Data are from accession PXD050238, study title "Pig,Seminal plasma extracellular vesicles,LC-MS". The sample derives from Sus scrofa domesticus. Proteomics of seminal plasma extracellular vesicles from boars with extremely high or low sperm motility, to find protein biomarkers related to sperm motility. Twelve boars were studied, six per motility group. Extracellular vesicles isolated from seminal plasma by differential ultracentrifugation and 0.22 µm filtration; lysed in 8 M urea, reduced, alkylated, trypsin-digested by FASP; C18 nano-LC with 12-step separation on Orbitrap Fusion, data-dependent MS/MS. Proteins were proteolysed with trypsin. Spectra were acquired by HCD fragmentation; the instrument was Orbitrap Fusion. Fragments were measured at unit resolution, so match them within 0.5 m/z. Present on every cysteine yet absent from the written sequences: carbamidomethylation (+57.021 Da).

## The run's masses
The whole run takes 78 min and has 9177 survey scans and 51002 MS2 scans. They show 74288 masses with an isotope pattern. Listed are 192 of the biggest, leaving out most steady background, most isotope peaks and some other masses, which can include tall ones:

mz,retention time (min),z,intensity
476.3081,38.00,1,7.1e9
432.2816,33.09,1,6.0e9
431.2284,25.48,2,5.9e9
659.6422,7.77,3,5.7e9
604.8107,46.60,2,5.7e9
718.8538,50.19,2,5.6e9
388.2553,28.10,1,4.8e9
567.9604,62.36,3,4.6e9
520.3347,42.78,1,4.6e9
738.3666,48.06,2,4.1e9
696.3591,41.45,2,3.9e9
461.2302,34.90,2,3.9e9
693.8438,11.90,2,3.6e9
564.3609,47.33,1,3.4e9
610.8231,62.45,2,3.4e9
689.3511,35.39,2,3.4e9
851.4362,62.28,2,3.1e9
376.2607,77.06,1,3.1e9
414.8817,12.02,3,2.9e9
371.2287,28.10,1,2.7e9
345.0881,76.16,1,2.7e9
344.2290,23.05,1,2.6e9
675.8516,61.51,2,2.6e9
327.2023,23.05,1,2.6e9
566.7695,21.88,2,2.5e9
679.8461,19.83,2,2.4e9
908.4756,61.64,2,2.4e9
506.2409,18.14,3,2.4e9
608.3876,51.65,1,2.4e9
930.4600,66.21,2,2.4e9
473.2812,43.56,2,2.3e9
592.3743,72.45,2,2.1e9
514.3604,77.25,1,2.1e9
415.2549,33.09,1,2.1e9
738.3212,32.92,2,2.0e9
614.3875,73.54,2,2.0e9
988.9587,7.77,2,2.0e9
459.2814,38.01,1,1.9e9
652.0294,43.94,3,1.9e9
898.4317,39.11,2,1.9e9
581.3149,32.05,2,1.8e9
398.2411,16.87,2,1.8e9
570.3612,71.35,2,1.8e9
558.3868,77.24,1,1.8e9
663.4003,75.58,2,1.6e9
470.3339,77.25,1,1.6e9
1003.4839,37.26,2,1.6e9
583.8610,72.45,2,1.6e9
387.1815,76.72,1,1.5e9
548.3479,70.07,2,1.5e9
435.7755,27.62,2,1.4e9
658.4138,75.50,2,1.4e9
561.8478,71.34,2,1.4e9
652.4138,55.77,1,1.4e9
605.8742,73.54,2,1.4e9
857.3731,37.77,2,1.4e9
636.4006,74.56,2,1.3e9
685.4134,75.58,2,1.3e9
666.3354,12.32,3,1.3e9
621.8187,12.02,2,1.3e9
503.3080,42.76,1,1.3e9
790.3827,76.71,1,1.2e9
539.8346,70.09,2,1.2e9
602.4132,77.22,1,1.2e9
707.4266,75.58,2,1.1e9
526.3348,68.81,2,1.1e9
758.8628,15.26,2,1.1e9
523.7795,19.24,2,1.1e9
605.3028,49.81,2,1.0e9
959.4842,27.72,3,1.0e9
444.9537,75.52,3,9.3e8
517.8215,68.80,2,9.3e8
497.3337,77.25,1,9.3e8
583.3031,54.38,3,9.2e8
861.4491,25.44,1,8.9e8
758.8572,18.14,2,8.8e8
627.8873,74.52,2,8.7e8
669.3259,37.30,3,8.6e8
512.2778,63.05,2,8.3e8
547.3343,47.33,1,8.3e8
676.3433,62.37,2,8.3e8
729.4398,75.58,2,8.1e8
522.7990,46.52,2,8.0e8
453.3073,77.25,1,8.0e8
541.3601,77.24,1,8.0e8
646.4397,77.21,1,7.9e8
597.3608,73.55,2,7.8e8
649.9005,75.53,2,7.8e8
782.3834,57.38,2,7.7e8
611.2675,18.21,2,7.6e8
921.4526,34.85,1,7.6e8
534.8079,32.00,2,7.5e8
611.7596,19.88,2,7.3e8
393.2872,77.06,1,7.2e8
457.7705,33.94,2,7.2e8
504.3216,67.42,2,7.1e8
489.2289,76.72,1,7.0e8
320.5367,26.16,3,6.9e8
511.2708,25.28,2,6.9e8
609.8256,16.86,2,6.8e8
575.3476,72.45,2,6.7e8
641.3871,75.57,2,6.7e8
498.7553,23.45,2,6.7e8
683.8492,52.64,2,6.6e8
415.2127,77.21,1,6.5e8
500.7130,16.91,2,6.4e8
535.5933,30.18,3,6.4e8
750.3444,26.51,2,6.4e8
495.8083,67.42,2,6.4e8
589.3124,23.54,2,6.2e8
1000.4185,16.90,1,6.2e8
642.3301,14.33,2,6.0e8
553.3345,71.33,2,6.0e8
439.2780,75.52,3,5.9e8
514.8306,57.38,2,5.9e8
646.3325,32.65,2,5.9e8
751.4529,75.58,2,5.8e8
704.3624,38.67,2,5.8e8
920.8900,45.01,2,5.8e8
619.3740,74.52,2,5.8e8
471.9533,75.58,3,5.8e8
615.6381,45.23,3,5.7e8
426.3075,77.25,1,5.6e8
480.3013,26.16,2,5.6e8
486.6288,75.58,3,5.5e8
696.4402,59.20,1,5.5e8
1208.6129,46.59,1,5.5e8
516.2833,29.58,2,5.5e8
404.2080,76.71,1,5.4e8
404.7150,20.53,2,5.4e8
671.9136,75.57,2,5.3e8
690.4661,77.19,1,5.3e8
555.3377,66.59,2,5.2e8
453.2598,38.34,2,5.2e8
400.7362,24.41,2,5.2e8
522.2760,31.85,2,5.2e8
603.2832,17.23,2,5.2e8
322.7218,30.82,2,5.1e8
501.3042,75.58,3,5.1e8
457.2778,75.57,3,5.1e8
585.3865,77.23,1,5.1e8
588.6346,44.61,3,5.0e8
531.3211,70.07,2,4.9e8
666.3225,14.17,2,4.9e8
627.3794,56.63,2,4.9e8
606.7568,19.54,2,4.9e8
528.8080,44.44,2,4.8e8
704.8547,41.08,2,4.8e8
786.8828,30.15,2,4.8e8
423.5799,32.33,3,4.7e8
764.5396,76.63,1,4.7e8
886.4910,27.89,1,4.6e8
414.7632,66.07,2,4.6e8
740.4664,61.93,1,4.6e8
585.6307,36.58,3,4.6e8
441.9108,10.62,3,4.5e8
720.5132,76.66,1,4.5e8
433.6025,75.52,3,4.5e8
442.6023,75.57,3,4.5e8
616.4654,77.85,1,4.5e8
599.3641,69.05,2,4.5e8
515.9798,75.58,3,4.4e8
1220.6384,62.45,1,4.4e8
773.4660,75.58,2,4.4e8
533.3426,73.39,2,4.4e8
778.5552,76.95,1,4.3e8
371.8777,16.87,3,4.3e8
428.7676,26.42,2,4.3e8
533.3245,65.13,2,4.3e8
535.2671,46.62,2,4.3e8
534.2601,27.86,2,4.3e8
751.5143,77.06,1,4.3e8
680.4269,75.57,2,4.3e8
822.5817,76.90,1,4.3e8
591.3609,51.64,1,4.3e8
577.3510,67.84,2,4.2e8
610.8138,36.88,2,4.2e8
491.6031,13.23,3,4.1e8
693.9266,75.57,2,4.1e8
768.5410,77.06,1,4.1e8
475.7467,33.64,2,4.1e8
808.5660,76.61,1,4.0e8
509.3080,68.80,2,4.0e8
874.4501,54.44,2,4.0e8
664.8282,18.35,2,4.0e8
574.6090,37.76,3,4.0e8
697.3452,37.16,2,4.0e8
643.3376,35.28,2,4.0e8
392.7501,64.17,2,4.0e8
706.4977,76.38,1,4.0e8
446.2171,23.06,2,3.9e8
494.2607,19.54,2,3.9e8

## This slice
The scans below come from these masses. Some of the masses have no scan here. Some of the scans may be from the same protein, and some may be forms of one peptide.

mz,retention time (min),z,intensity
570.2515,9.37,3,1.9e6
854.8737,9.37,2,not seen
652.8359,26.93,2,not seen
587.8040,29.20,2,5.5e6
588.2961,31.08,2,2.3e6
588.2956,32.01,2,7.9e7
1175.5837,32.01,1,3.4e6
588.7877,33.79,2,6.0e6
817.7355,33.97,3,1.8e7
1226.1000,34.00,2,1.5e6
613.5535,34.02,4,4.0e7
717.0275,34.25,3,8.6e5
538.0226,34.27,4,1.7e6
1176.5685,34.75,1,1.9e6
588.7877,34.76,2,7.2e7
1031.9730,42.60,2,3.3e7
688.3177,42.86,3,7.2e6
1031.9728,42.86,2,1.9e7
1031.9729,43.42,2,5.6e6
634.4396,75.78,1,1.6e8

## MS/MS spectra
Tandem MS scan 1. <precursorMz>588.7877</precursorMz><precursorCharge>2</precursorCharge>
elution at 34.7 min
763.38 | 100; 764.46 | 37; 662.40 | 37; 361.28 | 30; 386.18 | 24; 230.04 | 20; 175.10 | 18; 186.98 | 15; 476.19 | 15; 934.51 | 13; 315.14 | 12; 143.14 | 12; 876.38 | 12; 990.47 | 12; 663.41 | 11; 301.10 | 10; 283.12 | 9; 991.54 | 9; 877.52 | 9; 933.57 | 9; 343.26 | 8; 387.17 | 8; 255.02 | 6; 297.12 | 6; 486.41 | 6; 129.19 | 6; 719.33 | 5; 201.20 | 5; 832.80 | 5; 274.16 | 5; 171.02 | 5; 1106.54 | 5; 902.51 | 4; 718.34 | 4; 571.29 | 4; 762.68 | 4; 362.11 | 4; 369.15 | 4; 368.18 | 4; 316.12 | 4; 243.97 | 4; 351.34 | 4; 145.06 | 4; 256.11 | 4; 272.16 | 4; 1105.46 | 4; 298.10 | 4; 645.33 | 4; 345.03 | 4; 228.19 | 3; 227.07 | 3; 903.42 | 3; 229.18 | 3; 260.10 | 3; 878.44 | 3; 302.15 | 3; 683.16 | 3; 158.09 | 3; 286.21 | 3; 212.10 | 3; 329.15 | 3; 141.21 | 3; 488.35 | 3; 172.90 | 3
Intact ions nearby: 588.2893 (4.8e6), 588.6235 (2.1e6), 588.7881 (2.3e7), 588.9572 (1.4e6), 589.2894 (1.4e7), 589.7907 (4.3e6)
Ion assignments:
175.10 y1 +R
274.16 y2 +V
361.28 y3 +S
476.19 y4 +N[+0.9840]
662.40 y5 +W
763.38 y6 +T
876.38 y7 +I
933.57 y8 +G
990.47 y9 +G
1105.46 y10 +N[+0.9840]
186.98 b2 +AN[+0.9840]
243.97 b3 +G
301.10 b4 +G
158.09 y1-NH3
343.26 y3-H2O
645.33 y5-NH3
227.07 b3-NH3
283.12 b4-H2O
386.18 a5
362.11 y3 isotope
663.41 y5 isotope
764.46 y6 isotope
991.54 y9 isotope
Best hit: AN[+0.9840]GGITWN[+0.9840]SVR
Match confidence: almost certain, 99%
From: Lactotransferrin (LTF, P14632)

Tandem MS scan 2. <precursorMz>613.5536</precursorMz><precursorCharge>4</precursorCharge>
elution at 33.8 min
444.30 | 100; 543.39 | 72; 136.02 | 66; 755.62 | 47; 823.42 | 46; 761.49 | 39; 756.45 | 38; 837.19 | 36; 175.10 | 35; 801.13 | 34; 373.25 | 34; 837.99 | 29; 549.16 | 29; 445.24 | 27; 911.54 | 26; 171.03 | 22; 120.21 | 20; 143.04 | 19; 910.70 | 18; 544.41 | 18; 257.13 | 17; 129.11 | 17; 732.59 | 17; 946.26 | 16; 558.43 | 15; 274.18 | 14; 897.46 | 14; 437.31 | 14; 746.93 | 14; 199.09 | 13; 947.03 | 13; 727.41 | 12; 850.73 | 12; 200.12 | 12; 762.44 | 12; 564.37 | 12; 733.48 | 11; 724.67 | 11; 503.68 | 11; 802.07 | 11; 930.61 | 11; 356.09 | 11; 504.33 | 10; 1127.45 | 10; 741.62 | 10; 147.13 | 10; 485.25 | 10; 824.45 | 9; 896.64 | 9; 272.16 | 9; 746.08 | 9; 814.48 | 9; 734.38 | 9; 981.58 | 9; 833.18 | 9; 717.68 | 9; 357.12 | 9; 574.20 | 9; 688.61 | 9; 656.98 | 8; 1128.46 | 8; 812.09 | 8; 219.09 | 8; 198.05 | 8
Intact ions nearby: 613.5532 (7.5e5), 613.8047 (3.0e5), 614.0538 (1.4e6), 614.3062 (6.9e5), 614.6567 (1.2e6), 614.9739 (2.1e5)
Ion assignments:
175.10 y1 +R
274.18 y2 +V
373.25 y3 +V
444.30 y4 +A
543.39 y5 +V
272.16 y5²⁺
761.49 y7 +FA
981.58 y9 +GY
732.59 y13²⁺
801.13 y14²⁺ +H
850.73 y15²⁺ +V
930.61 y16²⁺ +C
257.13 y2-NH3
198.05 b2-H2O
199.09 b2-NH3
574.20 b6-H2O
1127.45 b10-NH3
120.21 imm(F)
136.02 imm(Y)
445.24 y4 isotope
544.41 y5 isotope
762.44 y7 isotope
1128.46 b10-NH3 isotope
Best hit: QSSSSDCVHRPTQGYFAVAVVR
Match confidence: almost certain, 99%
From: Lactotransferrin (LTF, P14632)

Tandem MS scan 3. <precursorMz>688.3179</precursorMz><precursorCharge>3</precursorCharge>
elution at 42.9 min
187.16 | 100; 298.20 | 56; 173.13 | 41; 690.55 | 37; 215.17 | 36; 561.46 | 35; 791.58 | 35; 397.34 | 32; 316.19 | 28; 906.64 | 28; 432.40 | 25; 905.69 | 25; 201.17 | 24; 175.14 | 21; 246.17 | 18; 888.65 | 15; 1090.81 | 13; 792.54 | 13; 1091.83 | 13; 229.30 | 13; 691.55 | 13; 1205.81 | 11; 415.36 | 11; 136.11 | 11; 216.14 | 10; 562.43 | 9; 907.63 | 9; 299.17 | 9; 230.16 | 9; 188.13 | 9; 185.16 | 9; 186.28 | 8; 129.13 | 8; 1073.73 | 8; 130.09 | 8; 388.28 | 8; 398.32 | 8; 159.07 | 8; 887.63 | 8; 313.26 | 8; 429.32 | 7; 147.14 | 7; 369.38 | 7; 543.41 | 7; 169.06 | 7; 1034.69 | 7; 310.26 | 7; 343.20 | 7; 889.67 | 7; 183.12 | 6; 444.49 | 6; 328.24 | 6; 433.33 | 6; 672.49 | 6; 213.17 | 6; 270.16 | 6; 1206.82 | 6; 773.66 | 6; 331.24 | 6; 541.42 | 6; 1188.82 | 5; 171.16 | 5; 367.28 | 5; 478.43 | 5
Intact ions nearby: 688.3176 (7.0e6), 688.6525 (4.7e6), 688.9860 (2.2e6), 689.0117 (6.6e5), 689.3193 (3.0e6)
Ion assignments:
175.14 y1 +R
246.17 y2 +A
432.40 y3 +W
561.46 y4 +E
690.55 y5 +E
791.58 y6 +T
905.69 y7 +N
1090.81 y9 +GQ
1205.81 y10 +N[+0.9840]
215.17 b2 +DV
316.19 b3 +T
415.36 b4 +V
229.30 y2-NH3
543.41 y4-H2O
672.49 y5-H2O
773.66 y6-H2O
887.63 y7-H2O
888.65 y7-NH3
298.20 b3-H2O
397.34 b4-H2O
478.43 b9-H2O²⁺
187.16 a2
398.32 b4-H2O isotope
433.33 y3 isotope
562.43 y4 isotope
691.55 y5 isotope
792.54 y6 isotope
889.67 y7-NH3 isotope
1206.82 y10 isotope
Best hit: DVTVLDNTN[+0.9840]GQNTEEWAR
Match confidence: more likely than not, 75%
Also possible: DVTVLDNTNGQN[+0.9840]TEEWAR (less likely, 10%); DVTVLDN[+0.9840]TNGQNTEEWAR (less likely, 5%)
The site of the modification is ambiguous.
From: Lactotransferrin (LTF, P14632)

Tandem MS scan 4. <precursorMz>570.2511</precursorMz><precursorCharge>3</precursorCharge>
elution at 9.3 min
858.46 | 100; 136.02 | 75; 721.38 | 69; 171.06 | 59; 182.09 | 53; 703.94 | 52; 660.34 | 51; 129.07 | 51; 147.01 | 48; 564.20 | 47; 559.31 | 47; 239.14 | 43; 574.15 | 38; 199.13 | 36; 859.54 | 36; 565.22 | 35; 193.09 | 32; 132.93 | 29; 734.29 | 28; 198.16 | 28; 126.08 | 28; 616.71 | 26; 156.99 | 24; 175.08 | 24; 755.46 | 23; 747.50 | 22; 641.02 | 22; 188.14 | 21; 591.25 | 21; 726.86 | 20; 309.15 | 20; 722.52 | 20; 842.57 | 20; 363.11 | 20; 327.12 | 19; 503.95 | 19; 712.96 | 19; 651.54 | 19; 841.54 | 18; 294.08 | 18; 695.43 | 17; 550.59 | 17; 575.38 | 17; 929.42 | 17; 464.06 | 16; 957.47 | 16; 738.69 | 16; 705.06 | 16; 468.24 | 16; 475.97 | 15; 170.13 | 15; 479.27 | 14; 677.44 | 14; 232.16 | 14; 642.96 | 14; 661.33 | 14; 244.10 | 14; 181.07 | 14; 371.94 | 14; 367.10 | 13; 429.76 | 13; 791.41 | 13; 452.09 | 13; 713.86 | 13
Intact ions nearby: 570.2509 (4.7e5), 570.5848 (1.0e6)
Against scan 2, the neutral mass is about 742.45 Da lighter. Shifted by that mass, divided by the ion's charge: scan 2's y9 to 239.14 (y2 here), y14²⁺ to 429.76 (y7²⁺ here), y15²⁺ to 479.27 (y8²⁺ here), y16²⁺ to 559.31 (y9²⁺ here).
Ion assignments:
182.09 y1 +Y
239.14 y2 +G
367.10 y3 +Q
468.24 y4 +T
721.38 y6 +RP
858.46 y7 +H
429.76 y7²⁺
957.47 y8 +V
479.27 y8²⁺
559.31 y9²⁺ +C
616.71 y10²⁺ +D
660.34 y11²⁺ +S
703.94 y12²⁺ +S
747.50 y13²⁺ +S
199.13 b2-NH3
734.29 b7-H2O
726.86 b13-H2O²⁺
755.46 b14-H2O²⁺
188.14 a2
136.02 imm(Y)
722.52 y6 isotope
859.54 y7 isotope
Best hit: QSSSSDCVHRPTQGY
Match confidence: almost certain, 99%
From: Lactotransferrin (LTF, P14632)

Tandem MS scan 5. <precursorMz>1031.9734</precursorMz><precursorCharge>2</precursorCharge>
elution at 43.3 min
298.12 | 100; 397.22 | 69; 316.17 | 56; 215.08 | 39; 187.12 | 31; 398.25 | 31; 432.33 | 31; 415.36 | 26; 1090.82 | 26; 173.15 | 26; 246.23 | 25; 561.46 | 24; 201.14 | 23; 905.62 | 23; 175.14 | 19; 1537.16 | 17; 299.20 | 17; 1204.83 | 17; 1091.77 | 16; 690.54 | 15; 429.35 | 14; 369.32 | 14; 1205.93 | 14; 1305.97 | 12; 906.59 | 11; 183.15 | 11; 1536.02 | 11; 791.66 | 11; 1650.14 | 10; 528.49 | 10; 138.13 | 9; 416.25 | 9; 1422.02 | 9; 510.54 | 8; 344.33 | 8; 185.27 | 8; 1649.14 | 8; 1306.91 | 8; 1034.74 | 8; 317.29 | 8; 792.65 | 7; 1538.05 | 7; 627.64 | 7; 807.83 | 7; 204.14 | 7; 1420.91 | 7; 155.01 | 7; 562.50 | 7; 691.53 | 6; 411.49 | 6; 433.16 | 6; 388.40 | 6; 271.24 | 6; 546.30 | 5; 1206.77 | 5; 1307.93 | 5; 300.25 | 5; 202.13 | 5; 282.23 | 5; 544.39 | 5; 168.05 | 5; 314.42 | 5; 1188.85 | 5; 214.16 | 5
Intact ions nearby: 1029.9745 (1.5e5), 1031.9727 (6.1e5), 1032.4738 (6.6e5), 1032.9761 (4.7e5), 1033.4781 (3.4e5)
Ion assignments:
175.14 y1 +R
246.23 y2 +A
432.33 y3 +W
561.46 y4 +E
690.54 y5 +E
791.66 y6 +T
905.62 y7 +N
1090.82 y9 +GQ
1420.91 y12 +NTN[+0.9840]
1536.02 y13 +D
215.08 b2 +DV
316.17 b3 +T
415.36 b4 +V
528.49 b5 +L
544.39 y4-NH3
298.12 b3-H2O
397.22 b4-H2O
510.54 b5-H2O
187.12 a2
416.25 b4 isotope
433.16 y3 isotope
562.50 y4 isotope
691.53 y5 isotope
906.59 y7 isotope
1091.77 y9 isotope
Best hit: DVTVLDNTN[+0.9840]GQNTEEWAR
Match confidence: about even, 60%
Also possible: DVTVLDNTNGQN[+0.9840]TEEWAR (less likely, 20%); DVTVLDNTNGQ[+0.9840]NTEEWAR (less likely, 10%); DVTVLDN[+0.9840]TNGQNTEEWAR (less likely, 5%)
The site of the modification is ambiguous.
From: Lactotransferrin (LTF, P14632)

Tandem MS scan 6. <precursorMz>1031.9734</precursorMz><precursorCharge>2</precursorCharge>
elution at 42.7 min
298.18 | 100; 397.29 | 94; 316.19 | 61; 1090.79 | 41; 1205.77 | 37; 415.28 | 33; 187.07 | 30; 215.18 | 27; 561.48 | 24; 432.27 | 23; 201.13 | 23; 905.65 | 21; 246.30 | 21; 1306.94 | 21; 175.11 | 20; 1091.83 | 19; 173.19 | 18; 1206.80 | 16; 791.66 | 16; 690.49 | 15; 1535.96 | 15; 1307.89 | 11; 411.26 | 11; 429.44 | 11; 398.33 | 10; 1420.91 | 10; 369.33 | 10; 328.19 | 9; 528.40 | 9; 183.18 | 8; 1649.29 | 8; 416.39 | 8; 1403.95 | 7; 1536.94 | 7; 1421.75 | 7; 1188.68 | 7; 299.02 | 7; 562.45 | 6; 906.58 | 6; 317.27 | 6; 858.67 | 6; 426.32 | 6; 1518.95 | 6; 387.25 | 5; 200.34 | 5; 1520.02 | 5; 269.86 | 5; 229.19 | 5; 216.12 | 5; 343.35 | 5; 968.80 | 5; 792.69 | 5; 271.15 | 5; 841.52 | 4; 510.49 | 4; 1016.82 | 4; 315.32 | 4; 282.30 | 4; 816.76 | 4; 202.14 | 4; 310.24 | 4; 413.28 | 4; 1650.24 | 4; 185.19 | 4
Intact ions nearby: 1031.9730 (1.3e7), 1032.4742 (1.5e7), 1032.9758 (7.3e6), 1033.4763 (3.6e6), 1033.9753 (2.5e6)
Ion assignments:
175.11 y1 +R
246.30 y2 +A
432.27 y3 +W
561.48 y4 +E
690.49 y5 +E
791.66 y6 +T
905.65 y7 +N
1090.79 y9 +GQ
1205.77 y10 +N[+0.9840]
1306.94 y11 +T
1420.91 y12 +N
1535.96 y13 +D
215.18 b2 +DV
316.19 b3 +T
415.28 b4 +V
528.40 b5 +L
858.67 b8 +DNT
229.19 y2-NH3
1188.68 y10-NH3
298.18 b3-H2O
397.29 b4-H2O
510.49 b5-H2O
841.52 b8-NH3
187.07 a2
387.25 a4
398.33 b4-H2O isotope
416.39 b4 isotope
562.45 y4 isotope
792.69 y6 isotope
906.58 y7 isotope
1091.83 y9 isotope
1206.80 y10 isotope
1307.89 y11 isotope
1421.75 y12 isotope
1536.94 y13 isotope
Best hit: DVTVLDNTN[+0.9840]GQNTEEWAR
Match confidence: highly likely, 90%
Also possible: DVTVLDNTNGQN[+0.9840]TEEWAR (less likely, 5%)
The site of the modification is ambiguous.
From: Lactotransferrin (LTF, P14632)

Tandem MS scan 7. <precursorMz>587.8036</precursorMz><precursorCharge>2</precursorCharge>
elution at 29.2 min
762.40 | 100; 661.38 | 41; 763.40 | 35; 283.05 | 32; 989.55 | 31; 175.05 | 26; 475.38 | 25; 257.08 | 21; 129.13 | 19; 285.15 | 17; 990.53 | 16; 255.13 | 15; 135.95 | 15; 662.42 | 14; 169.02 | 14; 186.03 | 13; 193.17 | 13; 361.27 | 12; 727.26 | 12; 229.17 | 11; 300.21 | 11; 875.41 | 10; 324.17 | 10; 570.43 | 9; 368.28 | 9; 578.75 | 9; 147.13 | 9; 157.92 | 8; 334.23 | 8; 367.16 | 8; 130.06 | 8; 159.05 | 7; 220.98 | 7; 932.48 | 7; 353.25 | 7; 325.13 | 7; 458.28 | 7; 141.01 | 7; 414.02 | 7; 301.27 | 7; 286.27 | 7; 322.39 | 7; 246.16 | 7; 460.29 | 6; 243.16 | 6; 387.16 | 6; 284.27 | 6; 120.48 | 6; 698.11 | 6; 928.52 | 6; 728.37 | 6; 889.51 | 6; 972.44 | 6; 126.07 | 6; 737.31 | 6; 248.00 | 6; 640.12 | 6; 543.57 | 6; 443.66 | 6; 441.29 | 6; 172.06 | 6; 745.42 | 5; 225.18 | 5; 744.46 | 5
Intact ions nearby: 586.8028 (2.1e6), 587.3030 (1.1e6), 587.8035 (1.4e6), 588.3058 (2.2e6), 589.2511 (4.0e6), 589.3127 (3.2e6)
Ion assignments:
175.05 y1 +R
361.27 y3 +SV
475.38 y4 +N
661.38 y5 +W
762.40 y6 +T
875.41 y7 +I
932.48 y8 +G
989.55 y9 +G
186.03 b2 +AN
243.16 b3 +G
300.21 b4 +G
458.28 y4-NH3
744.46 y6-H2O
745.42 y6-NH3
169.02 b2-NH3
225.18 b3-H2O
283.05 b4-NH3
578.75 p-H2O²⁺
662.42 y5 isotope
763.40 y6 isotope
990.53 y9 isotope
Best hit: ANGGITWNSVR
Match confidence: almost certain, 99%
From: Lactotransferrin (LTF, P14632)

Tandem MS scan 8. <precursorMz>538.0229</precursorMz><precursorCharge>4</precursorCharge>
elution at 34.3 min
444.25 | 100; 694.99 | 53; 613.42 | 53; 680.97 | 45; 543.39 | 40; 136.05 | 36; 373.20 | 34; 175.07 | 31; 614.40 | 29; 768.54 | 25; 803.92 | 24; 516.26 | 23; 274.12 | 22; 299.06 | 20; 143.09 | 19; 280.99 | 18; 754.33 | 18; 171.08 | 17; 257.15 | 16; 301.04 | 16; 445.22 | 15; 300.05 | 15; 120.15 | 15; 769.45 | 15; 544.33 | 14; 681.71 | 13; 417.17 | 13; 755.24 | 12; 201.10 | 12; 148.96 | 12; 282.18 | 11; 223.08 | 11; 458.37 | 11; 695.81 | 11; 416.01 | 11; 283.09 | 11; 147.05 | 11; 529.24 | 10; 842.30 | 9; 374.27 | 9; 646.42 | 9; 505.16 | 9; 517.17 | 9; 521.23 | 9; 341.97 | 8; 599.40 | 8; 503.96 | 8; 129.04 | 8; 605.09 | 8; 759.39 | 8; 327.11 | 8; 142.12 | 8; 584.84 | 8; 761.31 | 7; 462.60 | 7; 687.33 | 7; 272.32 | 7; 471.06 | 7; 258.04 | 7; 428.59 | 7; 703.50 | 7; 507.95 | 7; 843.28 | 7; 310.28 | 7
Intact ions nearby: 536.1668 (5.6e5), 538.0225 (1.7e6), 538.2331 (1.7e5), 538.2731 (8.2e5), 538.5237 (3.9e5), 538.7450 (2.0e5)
Against scan 2, the neutral mass is about 302.12 Da lighter. Recurring here: scan 2's y2, y3, y4, y5, y5²⁺ and y7.
Ion assignments:
274.12 y2 +VR
373.20 y3 +V
444.25 y4 +A
543.39 y5 +V
272.32 y5²⁺
614.40 y6 +A
761.31 y7 +F
842.30 b7
584.84 b10²⁺ +PTQ
613.42 b11²⁺ +G
694.99 b12²⁺ +Y
768.54 b13²⁺ +F
803.92 b14²⁺ +A
257.15 y2-NH3
759.39 b13-H2O²⁺
147.05 a2
175.07 y1 or b2
120.15 imm(F)
136.05 imm(Y)
374.27 y3 isotope
445.22 y4 isotope
544.33 y5 isotope
Best hit: SSDCVHRPTQGYFAVAVVR
Match confidence: almost certain, 99%
From: Lactotransferrin (LTF, P14632)

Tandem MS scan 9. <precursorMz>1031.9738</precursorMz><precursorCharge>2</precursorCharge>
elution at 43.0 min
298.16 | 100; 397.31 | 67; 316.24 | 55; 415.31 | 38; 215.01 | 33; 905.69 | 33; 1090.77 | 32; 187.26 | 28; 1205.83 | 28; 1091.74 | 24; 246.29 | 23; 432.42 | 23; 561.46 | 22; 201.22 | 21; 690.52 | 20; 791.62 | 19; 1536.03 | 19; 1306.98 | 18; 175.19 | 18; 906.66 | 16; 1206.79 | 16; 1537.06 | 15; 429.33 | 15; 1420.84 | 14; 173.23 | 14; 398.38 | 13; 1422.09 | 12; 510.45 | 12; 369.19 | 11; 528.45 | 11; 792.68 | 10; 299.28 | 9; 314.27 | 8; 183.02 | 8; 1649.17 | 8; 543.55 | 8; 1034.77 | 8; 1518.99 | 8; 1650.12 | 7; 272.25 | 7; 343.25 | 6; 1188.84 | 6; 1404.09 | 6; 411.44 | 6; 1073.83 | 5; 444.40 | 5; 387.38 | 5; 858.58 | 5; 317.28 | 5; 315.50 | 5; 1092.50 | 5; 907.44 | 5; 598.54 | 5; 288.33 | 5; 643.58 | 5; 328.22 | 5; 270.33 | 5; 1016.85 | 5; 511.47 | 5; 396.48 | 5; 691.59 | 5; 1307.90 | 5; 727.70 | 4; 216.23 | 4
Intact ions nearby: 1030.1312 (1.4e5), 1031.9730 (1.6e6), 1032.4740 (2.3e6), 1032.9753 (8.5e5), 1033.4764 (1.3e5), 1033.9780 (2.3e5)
Same precursor as scan 6 and at about the same time. Shared peaks include that scan's y5, y6, y7, y9, y10, y11, y12 and y13.
Ion assignments:
175.19 y1 +R
246.29 y2 +A
432.42 y3 +W
561.46 y4 +E
690.52 y5 +E
791.62 y6 +T
905.69 y7 +N
1090.77 y9 +GQ
1205.83 y10 +N[+0.9840]
1306.98 y11 +T
1420.84 y12 +N
1536.03 y13 +D
215.01 b2 +DV
316.24 b3 +T
415.31 b4 +V
528.45 b5 +L
643.58 b6 +D
858.58 b8 +NT
543.55 y4-H2O
1073.83 y9-NH3
1188.84 y10-NH3
298.16 b3-H2O
397.31 b4-H2O
510.45 b5-H2O
187.26 a2
288.33 a3
387.38 a4
398.38 b4-H2O isotope
511.47 b5-H2O isotope
691.59 y5 isotope
792.68 y6 isotope
906.66 y7 isotope
1091.74 y9 isotope
1206.79 y10 isotope
1307.90 y11 isotope
1537.06 y13 isotope
Best hit: DVTVLDNTN[+0.9840]GQNTEEWAR
Match confidence: about even, 60%
Also possible: DVTVLDNTNGQN[+0.9840]TEEWAR (less likely, 30%); DVTVLDNTNGQ[+0.9840]NTEEWAR (less likely, 5%)
The site of the modification is ambiguous.
From: Lactotransferrin (LTF, P14632)

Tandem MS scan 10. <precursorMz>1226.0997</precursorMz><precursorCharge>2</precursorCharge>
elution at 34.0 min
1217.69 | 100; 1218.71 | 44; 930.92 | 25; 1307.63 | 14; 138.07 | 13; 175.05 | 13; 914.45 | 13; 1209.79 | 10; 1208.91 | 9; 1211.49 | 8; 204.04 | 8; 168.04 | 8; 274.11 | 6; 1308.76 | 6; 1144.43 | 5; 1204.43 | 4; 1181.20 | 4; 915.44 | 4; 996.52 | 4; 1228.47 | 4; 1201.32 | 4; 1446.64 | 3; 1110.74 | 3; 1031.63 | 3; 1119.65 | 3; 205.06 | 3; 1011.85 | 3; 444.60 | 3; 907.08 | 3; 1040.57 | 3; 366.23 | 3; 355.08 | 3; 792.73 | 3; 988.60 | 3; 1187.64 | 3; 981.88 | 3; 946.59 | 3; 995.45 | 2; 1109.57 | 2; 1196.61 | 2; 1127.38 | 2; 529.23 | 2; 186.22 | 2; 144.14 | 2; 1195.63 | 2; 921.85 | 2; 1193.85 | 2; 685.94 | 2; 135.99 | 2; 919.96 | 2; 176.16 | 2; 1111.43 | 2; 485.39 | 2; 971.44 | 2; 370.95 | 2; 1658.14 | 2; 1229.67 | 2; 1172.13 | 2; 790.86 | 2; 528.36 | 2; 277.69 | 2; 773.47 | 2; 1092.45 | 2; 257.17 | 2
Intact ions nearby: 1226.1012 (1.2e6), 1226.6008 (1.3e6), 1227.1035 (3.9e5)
Same neutral mass as scan 2, at another charge and at about the same time. Shared peaks include that scan's y1, y2 and y16²⁺.
Ion assignments:
175.05 y1 +R
274.11 y2 +V
1109.57 y10
1307.63 y12 +PT
930.92 y16²⁺
1144.43 b10
355.08 y3-H2O
1446.64 y13-NH3
1127.38 b10-NH3
135.99 imm(Y)
1308.76 y12 isotope
Best hit: QSSSSDCVHRPTQGYFAVAVVR
Match confidence: highly likely, 90%
From: Lactotransferrin (LTF, P14632)

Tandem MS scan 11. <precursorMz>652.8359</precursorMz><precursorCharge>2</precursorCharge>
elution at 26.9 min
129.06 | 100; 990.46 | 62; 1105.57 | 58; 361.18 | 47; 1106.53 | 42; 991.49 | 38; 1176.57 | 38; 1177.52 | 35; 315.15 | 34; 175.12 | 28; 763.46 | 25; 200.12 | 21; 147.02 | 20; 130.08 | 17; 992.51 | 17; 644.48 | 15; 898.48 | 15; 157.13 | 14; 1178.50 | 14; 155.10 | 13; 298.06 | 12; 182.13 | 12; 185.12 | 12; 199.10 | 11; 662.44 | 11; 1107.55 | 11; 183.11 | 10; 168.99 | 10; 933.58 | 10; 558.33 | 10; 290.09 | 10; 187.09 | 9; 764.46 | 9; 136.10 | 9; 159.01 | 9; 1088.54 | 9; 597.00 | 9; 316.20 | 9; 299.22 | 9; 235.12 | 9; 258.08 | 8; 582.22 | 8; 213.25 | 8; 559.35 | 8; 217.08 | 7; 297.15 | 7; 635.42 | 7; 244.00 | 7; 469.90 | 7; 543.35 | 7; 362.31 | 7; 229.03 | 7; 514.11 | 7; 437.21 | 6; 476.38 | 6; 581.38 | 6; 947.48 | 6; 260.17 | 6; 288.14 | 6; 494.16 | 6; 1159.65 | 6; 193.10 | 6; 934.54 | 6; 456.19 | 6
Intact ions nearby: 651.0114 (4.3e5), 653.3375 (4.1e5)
Relative to scan 1, this peptide measures about 128.10 Da heavier. Recurring here: that scan's y1, y3, y4, y5, y6, y8, y9 and y10. Moved by the same mass: scan 1's b2 to 315.15 (b3 here).
Ion assignments:
175.12 y1 +R
361.18 y3 +SV
476.38 y4 +N[+0.9840]
662.44 y5 +W
763.46 y6 +T
933.58 y8 +GI
990.46 y9 +G
1105.57 y10 +N[+0.9840]
1176.57 y11 +A
200.12 b2 +KA
315.15 b3 +N[+0.9840]
157.13 y1-H2O
1088.54 y10-NH3
1159.65 y11-NH3
182.13 b2-H2O
297.15 b3-H2O
298.06 b3-NH3
159.01 imm(W)
362.31 y3 isotope
764.46 y6 isotope
934.54 y8 isotope
991.49 y9 isotope
1106.53 y10 isotope
1177.52 y11 isotope
Best hit: KAN[+0.9840]GGITWN[+0.9840]SVR
Match confidence: almost certain, 99%
From: Lactotransferrin (LTF, P14632)

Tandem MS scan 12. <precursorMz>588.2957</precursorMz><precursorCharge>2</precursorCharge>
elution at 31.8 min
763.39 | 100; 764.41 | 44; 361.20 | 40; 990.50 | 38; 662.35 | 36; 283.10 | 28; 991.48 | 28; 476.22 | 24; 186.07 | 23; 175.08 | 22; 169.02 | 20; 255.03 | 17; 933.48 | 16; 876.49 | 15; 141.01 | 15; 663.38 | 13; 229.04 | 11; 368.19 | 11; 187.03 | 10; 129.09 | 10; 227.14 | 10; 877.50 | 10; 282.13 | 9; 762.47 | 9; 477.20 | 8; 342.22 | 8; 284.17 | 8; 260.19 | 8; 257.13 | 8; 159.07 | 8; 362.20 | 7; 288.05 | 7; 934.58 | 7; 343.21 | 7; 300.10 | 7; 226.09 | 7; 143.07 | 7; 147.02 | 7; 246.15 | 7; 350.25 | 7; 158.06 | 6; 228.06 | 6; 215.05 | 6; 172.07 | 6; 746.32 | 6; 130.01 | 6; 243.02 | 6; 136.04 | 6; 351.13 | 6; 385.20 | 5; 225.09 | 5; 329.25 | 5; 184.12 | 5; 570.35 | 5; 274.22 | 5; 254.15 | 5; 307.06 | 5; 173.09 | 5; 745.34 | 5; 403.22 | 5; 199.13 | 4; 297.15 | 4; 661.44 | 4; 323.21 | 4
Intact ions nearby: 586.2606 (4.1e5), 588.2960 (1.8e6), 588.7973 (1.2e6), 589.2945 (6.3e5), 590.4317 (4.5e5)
Relative to scan 1, this peptide measures about 0.98 Da lighter. Recurring here: that scan's y2, y3, y4, y5, y6, y7, y8 and y9.
Ion assignments:
175.08 y1 +R
274.22 y2 +V
361.20 y3 +S
476.22 y4 +N[+0.9840]
662.35 y5 +W
763.39 y6 +T
876.49 y7 +I
933.48 y8 +G
990.50 y9 +G
186.07 b2 +AN
243.02 b3 +G
300.10 b4 +G
257.13 y2-NH3
745.34 y6-H2O
746.32 y6-NH3
169.02 b2-NH3
225.09 b3-H2O
226.09 b3-NH3
282.13 b4-H2O
283.10 b4-NH3
215.05 a3
385.20 a5
159.07 imm(W)
362.20 y3 isotope
477.20 y4 isotope
663.38 y5 isotope
764.41 y6 isotope
877.50 y7 isotope
934.58 y8 isotope
991.48 y9 isotope
Best hit: ANGGITWN[+0.9840]SVR
Match confidence: almost certain, 98%
From: Lactotransferrin (LTF, P14632)

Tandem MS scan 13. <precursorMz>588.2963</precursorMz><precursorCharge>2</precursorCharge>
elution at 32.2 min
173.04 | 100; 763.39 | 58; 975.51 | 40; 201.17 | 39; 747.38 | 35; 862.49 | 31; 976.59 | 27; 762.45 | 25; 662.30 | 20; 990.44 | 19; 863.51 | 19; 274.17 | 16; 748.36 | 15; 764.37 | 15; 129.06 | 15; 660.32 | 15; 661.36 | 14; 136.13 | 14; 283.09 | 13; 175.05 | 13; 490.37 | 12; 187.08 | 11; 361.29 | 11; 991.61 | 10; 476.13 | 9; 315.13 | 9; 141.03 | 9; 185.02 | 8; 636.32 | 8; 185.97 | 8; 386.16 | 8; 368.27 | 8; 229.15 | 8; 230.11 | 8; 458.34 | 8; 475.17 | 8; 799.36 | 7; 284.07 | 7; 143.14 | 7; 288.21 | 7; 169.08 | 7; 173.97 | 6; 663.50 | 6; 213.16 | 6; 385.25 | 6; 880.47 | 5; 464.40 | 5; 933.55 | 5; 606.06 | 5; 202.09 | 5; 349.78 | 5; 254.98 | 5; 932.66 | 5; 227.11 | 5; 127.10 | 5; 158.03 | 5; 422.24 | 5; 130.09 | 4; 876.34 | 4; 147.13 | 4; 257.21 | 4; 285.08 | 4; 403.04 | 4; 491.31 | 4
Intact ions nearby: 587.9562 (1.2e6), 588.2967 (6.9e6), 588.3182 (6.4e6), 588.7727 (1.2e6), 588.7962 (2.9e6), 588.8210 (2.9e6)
Ion assignments:
175.05 y1 +R
274.17 y2 +V
361.29 y3 +S
476.13 y4 +N[+0.9840]
662.30 y5 +W
763.39 y6 +T
876.34 y7 +I
933.55 y8 +G
990.44 y9 +G
257.21 y2-NH3
169.08 b2-NH3
283.09 b4-NH3
385.25 a5
663.50 y5 isotope
764.37 y6 isotope
991.61 y9 isotope
Best hit: ANGGITWN[+0.9840]SVR
Match confidence: about even, 45%
Also possible: AN[+0.9840]GGITWNSVR (about even, 40%)
The site of the modification is ambiguous.
From: Lactotransferrin (LTF, P14632)

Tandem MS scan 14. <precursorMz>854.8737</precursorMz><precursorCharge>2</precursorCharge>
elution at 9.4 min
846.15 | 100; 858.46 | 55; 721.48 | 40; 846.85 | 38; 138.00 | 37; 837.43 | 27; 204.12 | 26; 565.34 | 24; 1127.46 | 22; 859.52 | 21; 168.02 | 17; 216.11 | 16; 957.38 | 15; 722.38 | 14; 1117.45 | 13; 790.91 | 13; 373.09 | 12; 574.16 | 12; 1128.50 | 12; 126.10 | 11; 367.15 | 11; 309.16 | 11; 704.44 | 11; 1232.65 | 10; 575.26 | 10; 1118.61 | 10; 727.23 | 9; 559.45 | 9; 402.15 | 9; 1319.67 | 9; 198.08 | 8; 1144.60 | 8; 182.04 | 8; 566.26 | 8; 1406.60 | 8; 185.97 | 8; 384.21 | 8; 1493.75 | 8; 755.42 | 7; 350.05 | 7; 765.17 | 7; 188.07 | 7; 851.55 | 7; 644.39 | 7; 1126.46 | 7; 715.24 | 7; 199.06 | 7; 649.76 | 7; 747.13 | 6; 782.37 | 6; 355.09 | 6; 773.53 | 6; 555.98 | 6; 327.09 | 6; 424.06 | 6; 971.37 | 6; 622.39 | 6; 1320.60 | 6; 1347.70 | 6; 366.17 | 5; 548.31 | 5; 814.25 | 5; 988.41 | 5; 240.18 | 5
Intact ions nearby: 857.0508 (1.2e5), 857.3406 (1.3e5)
The same neutral mass as scan 4, at another charge and at about the same time. Recurring here: that scan's y1, y3, y6, y7, y8 and y9²⁺.
Ion assignments:
182.04 y1 +Y
367.15 y3 +QG
565.34 y5 +PT
721.48 y6 +R
858.46 y7 +H
957.38 y8 +V
1117.45 y9 +C
559.45 y9²⁺
1232.65 y10 +D
1319.67 y11 +S
1406.60 y12 +S
1493.75 y13 +S
790.91 y14²⁺ +S
216.11 b2 +QS
851.55 b8
988.41 b9 +H
1144.60 b10 +R
350.05 y3-NH3
548.31 y5-NH3
198.08 b2-H2O
373.09 b4-NH3
574.16 b6-H2O
971.37 b9-NH3
1126.46 b10-H2O
1127.46 b10-NH3
188.07 a2
846.15 p-H2O²⁺
846.85 p-NH3²⁺
566.26 y5 isotope
722.38 y6 isotope
859.52 y7 isotope
1118.61 y9 isotope
1128.50 b10-NH3 isotope
1320.60 y11 isotope
Best hit: QSSSSDCVHRPTQGY
Match confidence: almost certain, 99%
From: Lactotransferrin (LTF, P14632)

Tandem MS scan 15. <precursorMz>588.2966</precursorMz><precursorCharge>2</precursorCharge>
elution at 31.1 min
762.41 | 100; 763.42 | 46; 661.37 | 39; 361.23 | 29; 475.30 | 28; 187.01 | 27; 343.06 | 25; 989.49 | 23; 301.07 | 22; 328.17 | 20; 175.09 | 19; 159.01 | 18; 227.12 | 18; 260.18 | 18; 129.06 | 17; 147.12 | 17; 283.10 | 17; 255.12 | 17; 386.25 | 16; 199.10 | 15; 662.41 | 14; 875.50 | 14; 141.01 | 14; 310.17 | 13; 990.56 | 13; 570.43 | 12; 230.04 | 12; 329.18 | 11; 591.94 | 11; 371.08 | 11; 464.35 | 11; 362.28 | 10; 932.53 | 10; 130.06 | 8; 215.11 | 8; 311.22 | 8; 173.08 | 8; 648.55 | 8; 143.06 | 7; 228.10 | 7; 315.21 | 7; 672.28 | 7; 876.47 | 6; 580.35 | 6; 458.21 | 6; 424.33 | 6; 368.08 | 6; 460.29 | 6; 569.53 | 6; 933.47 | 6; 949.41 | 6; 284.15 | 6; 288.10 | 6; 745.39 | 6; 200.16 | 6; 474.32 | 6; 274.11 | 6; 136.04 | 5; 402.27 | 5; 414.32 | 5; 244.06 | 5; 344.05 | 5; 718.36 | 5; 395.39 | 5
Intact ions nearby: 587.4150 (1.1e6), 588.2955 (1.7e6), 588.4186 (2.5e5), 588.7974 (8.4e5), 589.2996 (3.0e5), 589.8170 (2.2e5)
Same precursor as scan 12. A modification may sit on another residue here, which would move the fragments between the two sites. Recurring here: that scan's y1, y2 and y3.
Ion assignments:
175.09 y1 +R
274.11 y2 +V
361.23 y3 +S
475.30 y4 +N
661.37 y5 +W
762.41 y6 +T
875.50 y7 +I
932.53 y8 +G
989.49 y9 +G
187.01 b2 +AN[+0.9840]
244.06 b3 +G
301.07 b4 +G
414.32 b5 +I
458.21 y4-NH3
745.39 y6-NH3
227.12 b3-NH3
283.10 b4-H2O
386.25 a5
662.41 y5 isotope
763.42 y6 isotope
876.47 y7 isotope
933.47 y8 isotope
990.56 y9 isotope
Best hit: AN[+0.9840]GGITWNSVR
Match confidence: highly likely, 95%
From: Lactotransferrin (LTF, P14632)

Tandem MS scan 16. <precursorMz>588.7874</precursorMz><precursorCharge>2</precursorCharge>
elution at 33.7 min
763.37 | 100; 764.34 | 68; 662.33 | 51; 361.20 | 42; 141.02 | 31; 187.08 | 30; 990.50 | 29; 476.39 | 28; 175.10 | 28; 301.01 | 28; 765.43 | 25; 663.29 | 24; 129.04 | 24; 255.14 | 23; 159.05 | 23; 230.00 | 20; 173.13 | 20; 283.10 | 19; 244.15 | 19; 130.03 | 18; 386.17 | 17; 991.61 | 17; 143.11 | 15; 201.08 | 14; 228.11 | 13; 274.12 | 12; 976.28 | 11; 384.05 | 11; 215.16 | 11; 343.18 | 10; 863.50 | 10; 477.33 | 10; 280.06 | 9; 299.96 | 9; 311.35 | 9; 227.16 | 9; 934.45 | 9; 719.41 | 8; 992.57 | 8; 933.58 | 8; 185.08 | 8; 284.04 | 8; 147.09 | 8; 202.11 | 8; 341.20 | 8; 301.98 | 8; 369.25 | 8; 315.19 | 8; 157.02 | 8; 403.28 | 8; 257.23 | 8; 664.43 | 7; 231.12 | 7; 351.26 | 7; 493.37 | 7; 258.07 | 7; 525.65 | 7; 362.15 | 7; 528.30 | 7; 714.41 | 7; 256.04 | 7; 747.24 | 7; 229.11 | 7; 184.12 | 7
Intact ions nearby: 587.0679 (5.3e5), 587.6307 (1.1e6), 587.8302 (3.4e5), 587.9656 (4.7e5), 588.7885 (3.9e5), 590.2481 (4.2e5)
Same precursor as scan 1. Recurring here: that scan's y1, y2, y3, y4, y5, y6, y8 and y9.
Ion assignments:
175.10 y1 +R
274.12 y2 +V
361.20 y3 +S
476.39 y4 +N[+0.9840]
662.33 y5 +W
763.37 y6 +T
933.58 y8 +GI
990.50 y9 +G
187.08 b2 +AN[+0.9840]
244.15 b3 +G
301.01 b4 +G
157.02 y1-H2O
257.23 y2-NH3
343.18 y3-H2O
227.16 b3-NH3
283.10 b4-H2O
386.17 a5
362.15 y3 isotope
477.33 y4 isotope
663.29 y5 isotope
991.61 y9 isotope
Best hit: AN[+0.9840]GGITWN[+0.9840]SVR
Match confidence: almost certain, 98%
From: Lactotransferrin (LTF, P14632)

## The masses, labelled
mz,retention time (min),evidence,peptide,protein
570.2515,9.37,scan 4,QSSSSDCVHRPTQGY,LTF
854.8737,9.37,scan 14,QSSSSDCVHRPTQGY,LTF
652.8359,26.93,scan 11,KAN[+0.9840]GGITWN[+0.9840]SVR,LTF
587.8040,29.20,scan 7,ANGGITWNSVR,LTF
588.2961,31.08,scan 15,AN[+0.9840]GGITWNSVR,LTF
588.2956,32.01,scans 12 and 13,ANGGITWN[+0.9840]SVR,LTF
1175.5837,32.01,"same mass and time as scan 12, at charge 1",ANGGITWN[+0.9840]SVR,LTF
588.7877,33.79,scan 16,AN[+0.9840]GGITWN[+0.9840]SVR,LTF
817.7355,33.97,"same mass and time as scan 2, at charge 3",QSSSSDCVHRPTQGYFAVAVVR,LTF
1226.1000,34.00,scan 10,QSSSSDCVHRPTQGYFAVAVVR,LTF
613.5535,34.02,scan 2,QSSSSDCVHRPTQGYFAVAVVR,LTF
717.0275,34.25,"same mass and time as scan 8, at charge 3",SSDCVHRPTQGYFAVAVVR,LTF
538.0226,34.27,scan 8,SSDCVHRPTQGYFAVAVVR,LTF
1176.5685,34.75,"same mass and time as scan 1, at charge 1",AN[+0.9840]GGITWN[+0.9840]SVR,LTF
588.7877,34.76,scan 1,AN[+0.9840]GGITWN[+0.9840]SVR,LTF
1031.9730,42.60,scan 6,DVTVLDNTN[+0.9840]GQNTEEWAR (site uncertain),LTF
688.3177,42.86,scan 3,DVTVLDNTN[+0.9840]GQNTEEWAR (site uncertain),LTF
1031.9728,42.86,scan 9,DVTVLDNTN[+0.9840]GQNTEEWAR (site uncertain),LTF
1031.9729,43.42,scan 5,DVTVLDNTN[+0.9840]GQNTEEWAR (site uncertain),LTF
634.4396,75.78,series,"probably a PEG-type polymer or detergent, in a series with steps of C2H4O",-

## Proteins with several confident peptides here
- Scans 1, 2, 3, 4, 5, 6, 7, 8, 9, 10, 11, 12, 13, 14, 15 and 16: 6 peptides of Lactotransferrin (LTF, P14632). These scans cover residues 434-467 and 560-577 of its 704 residues.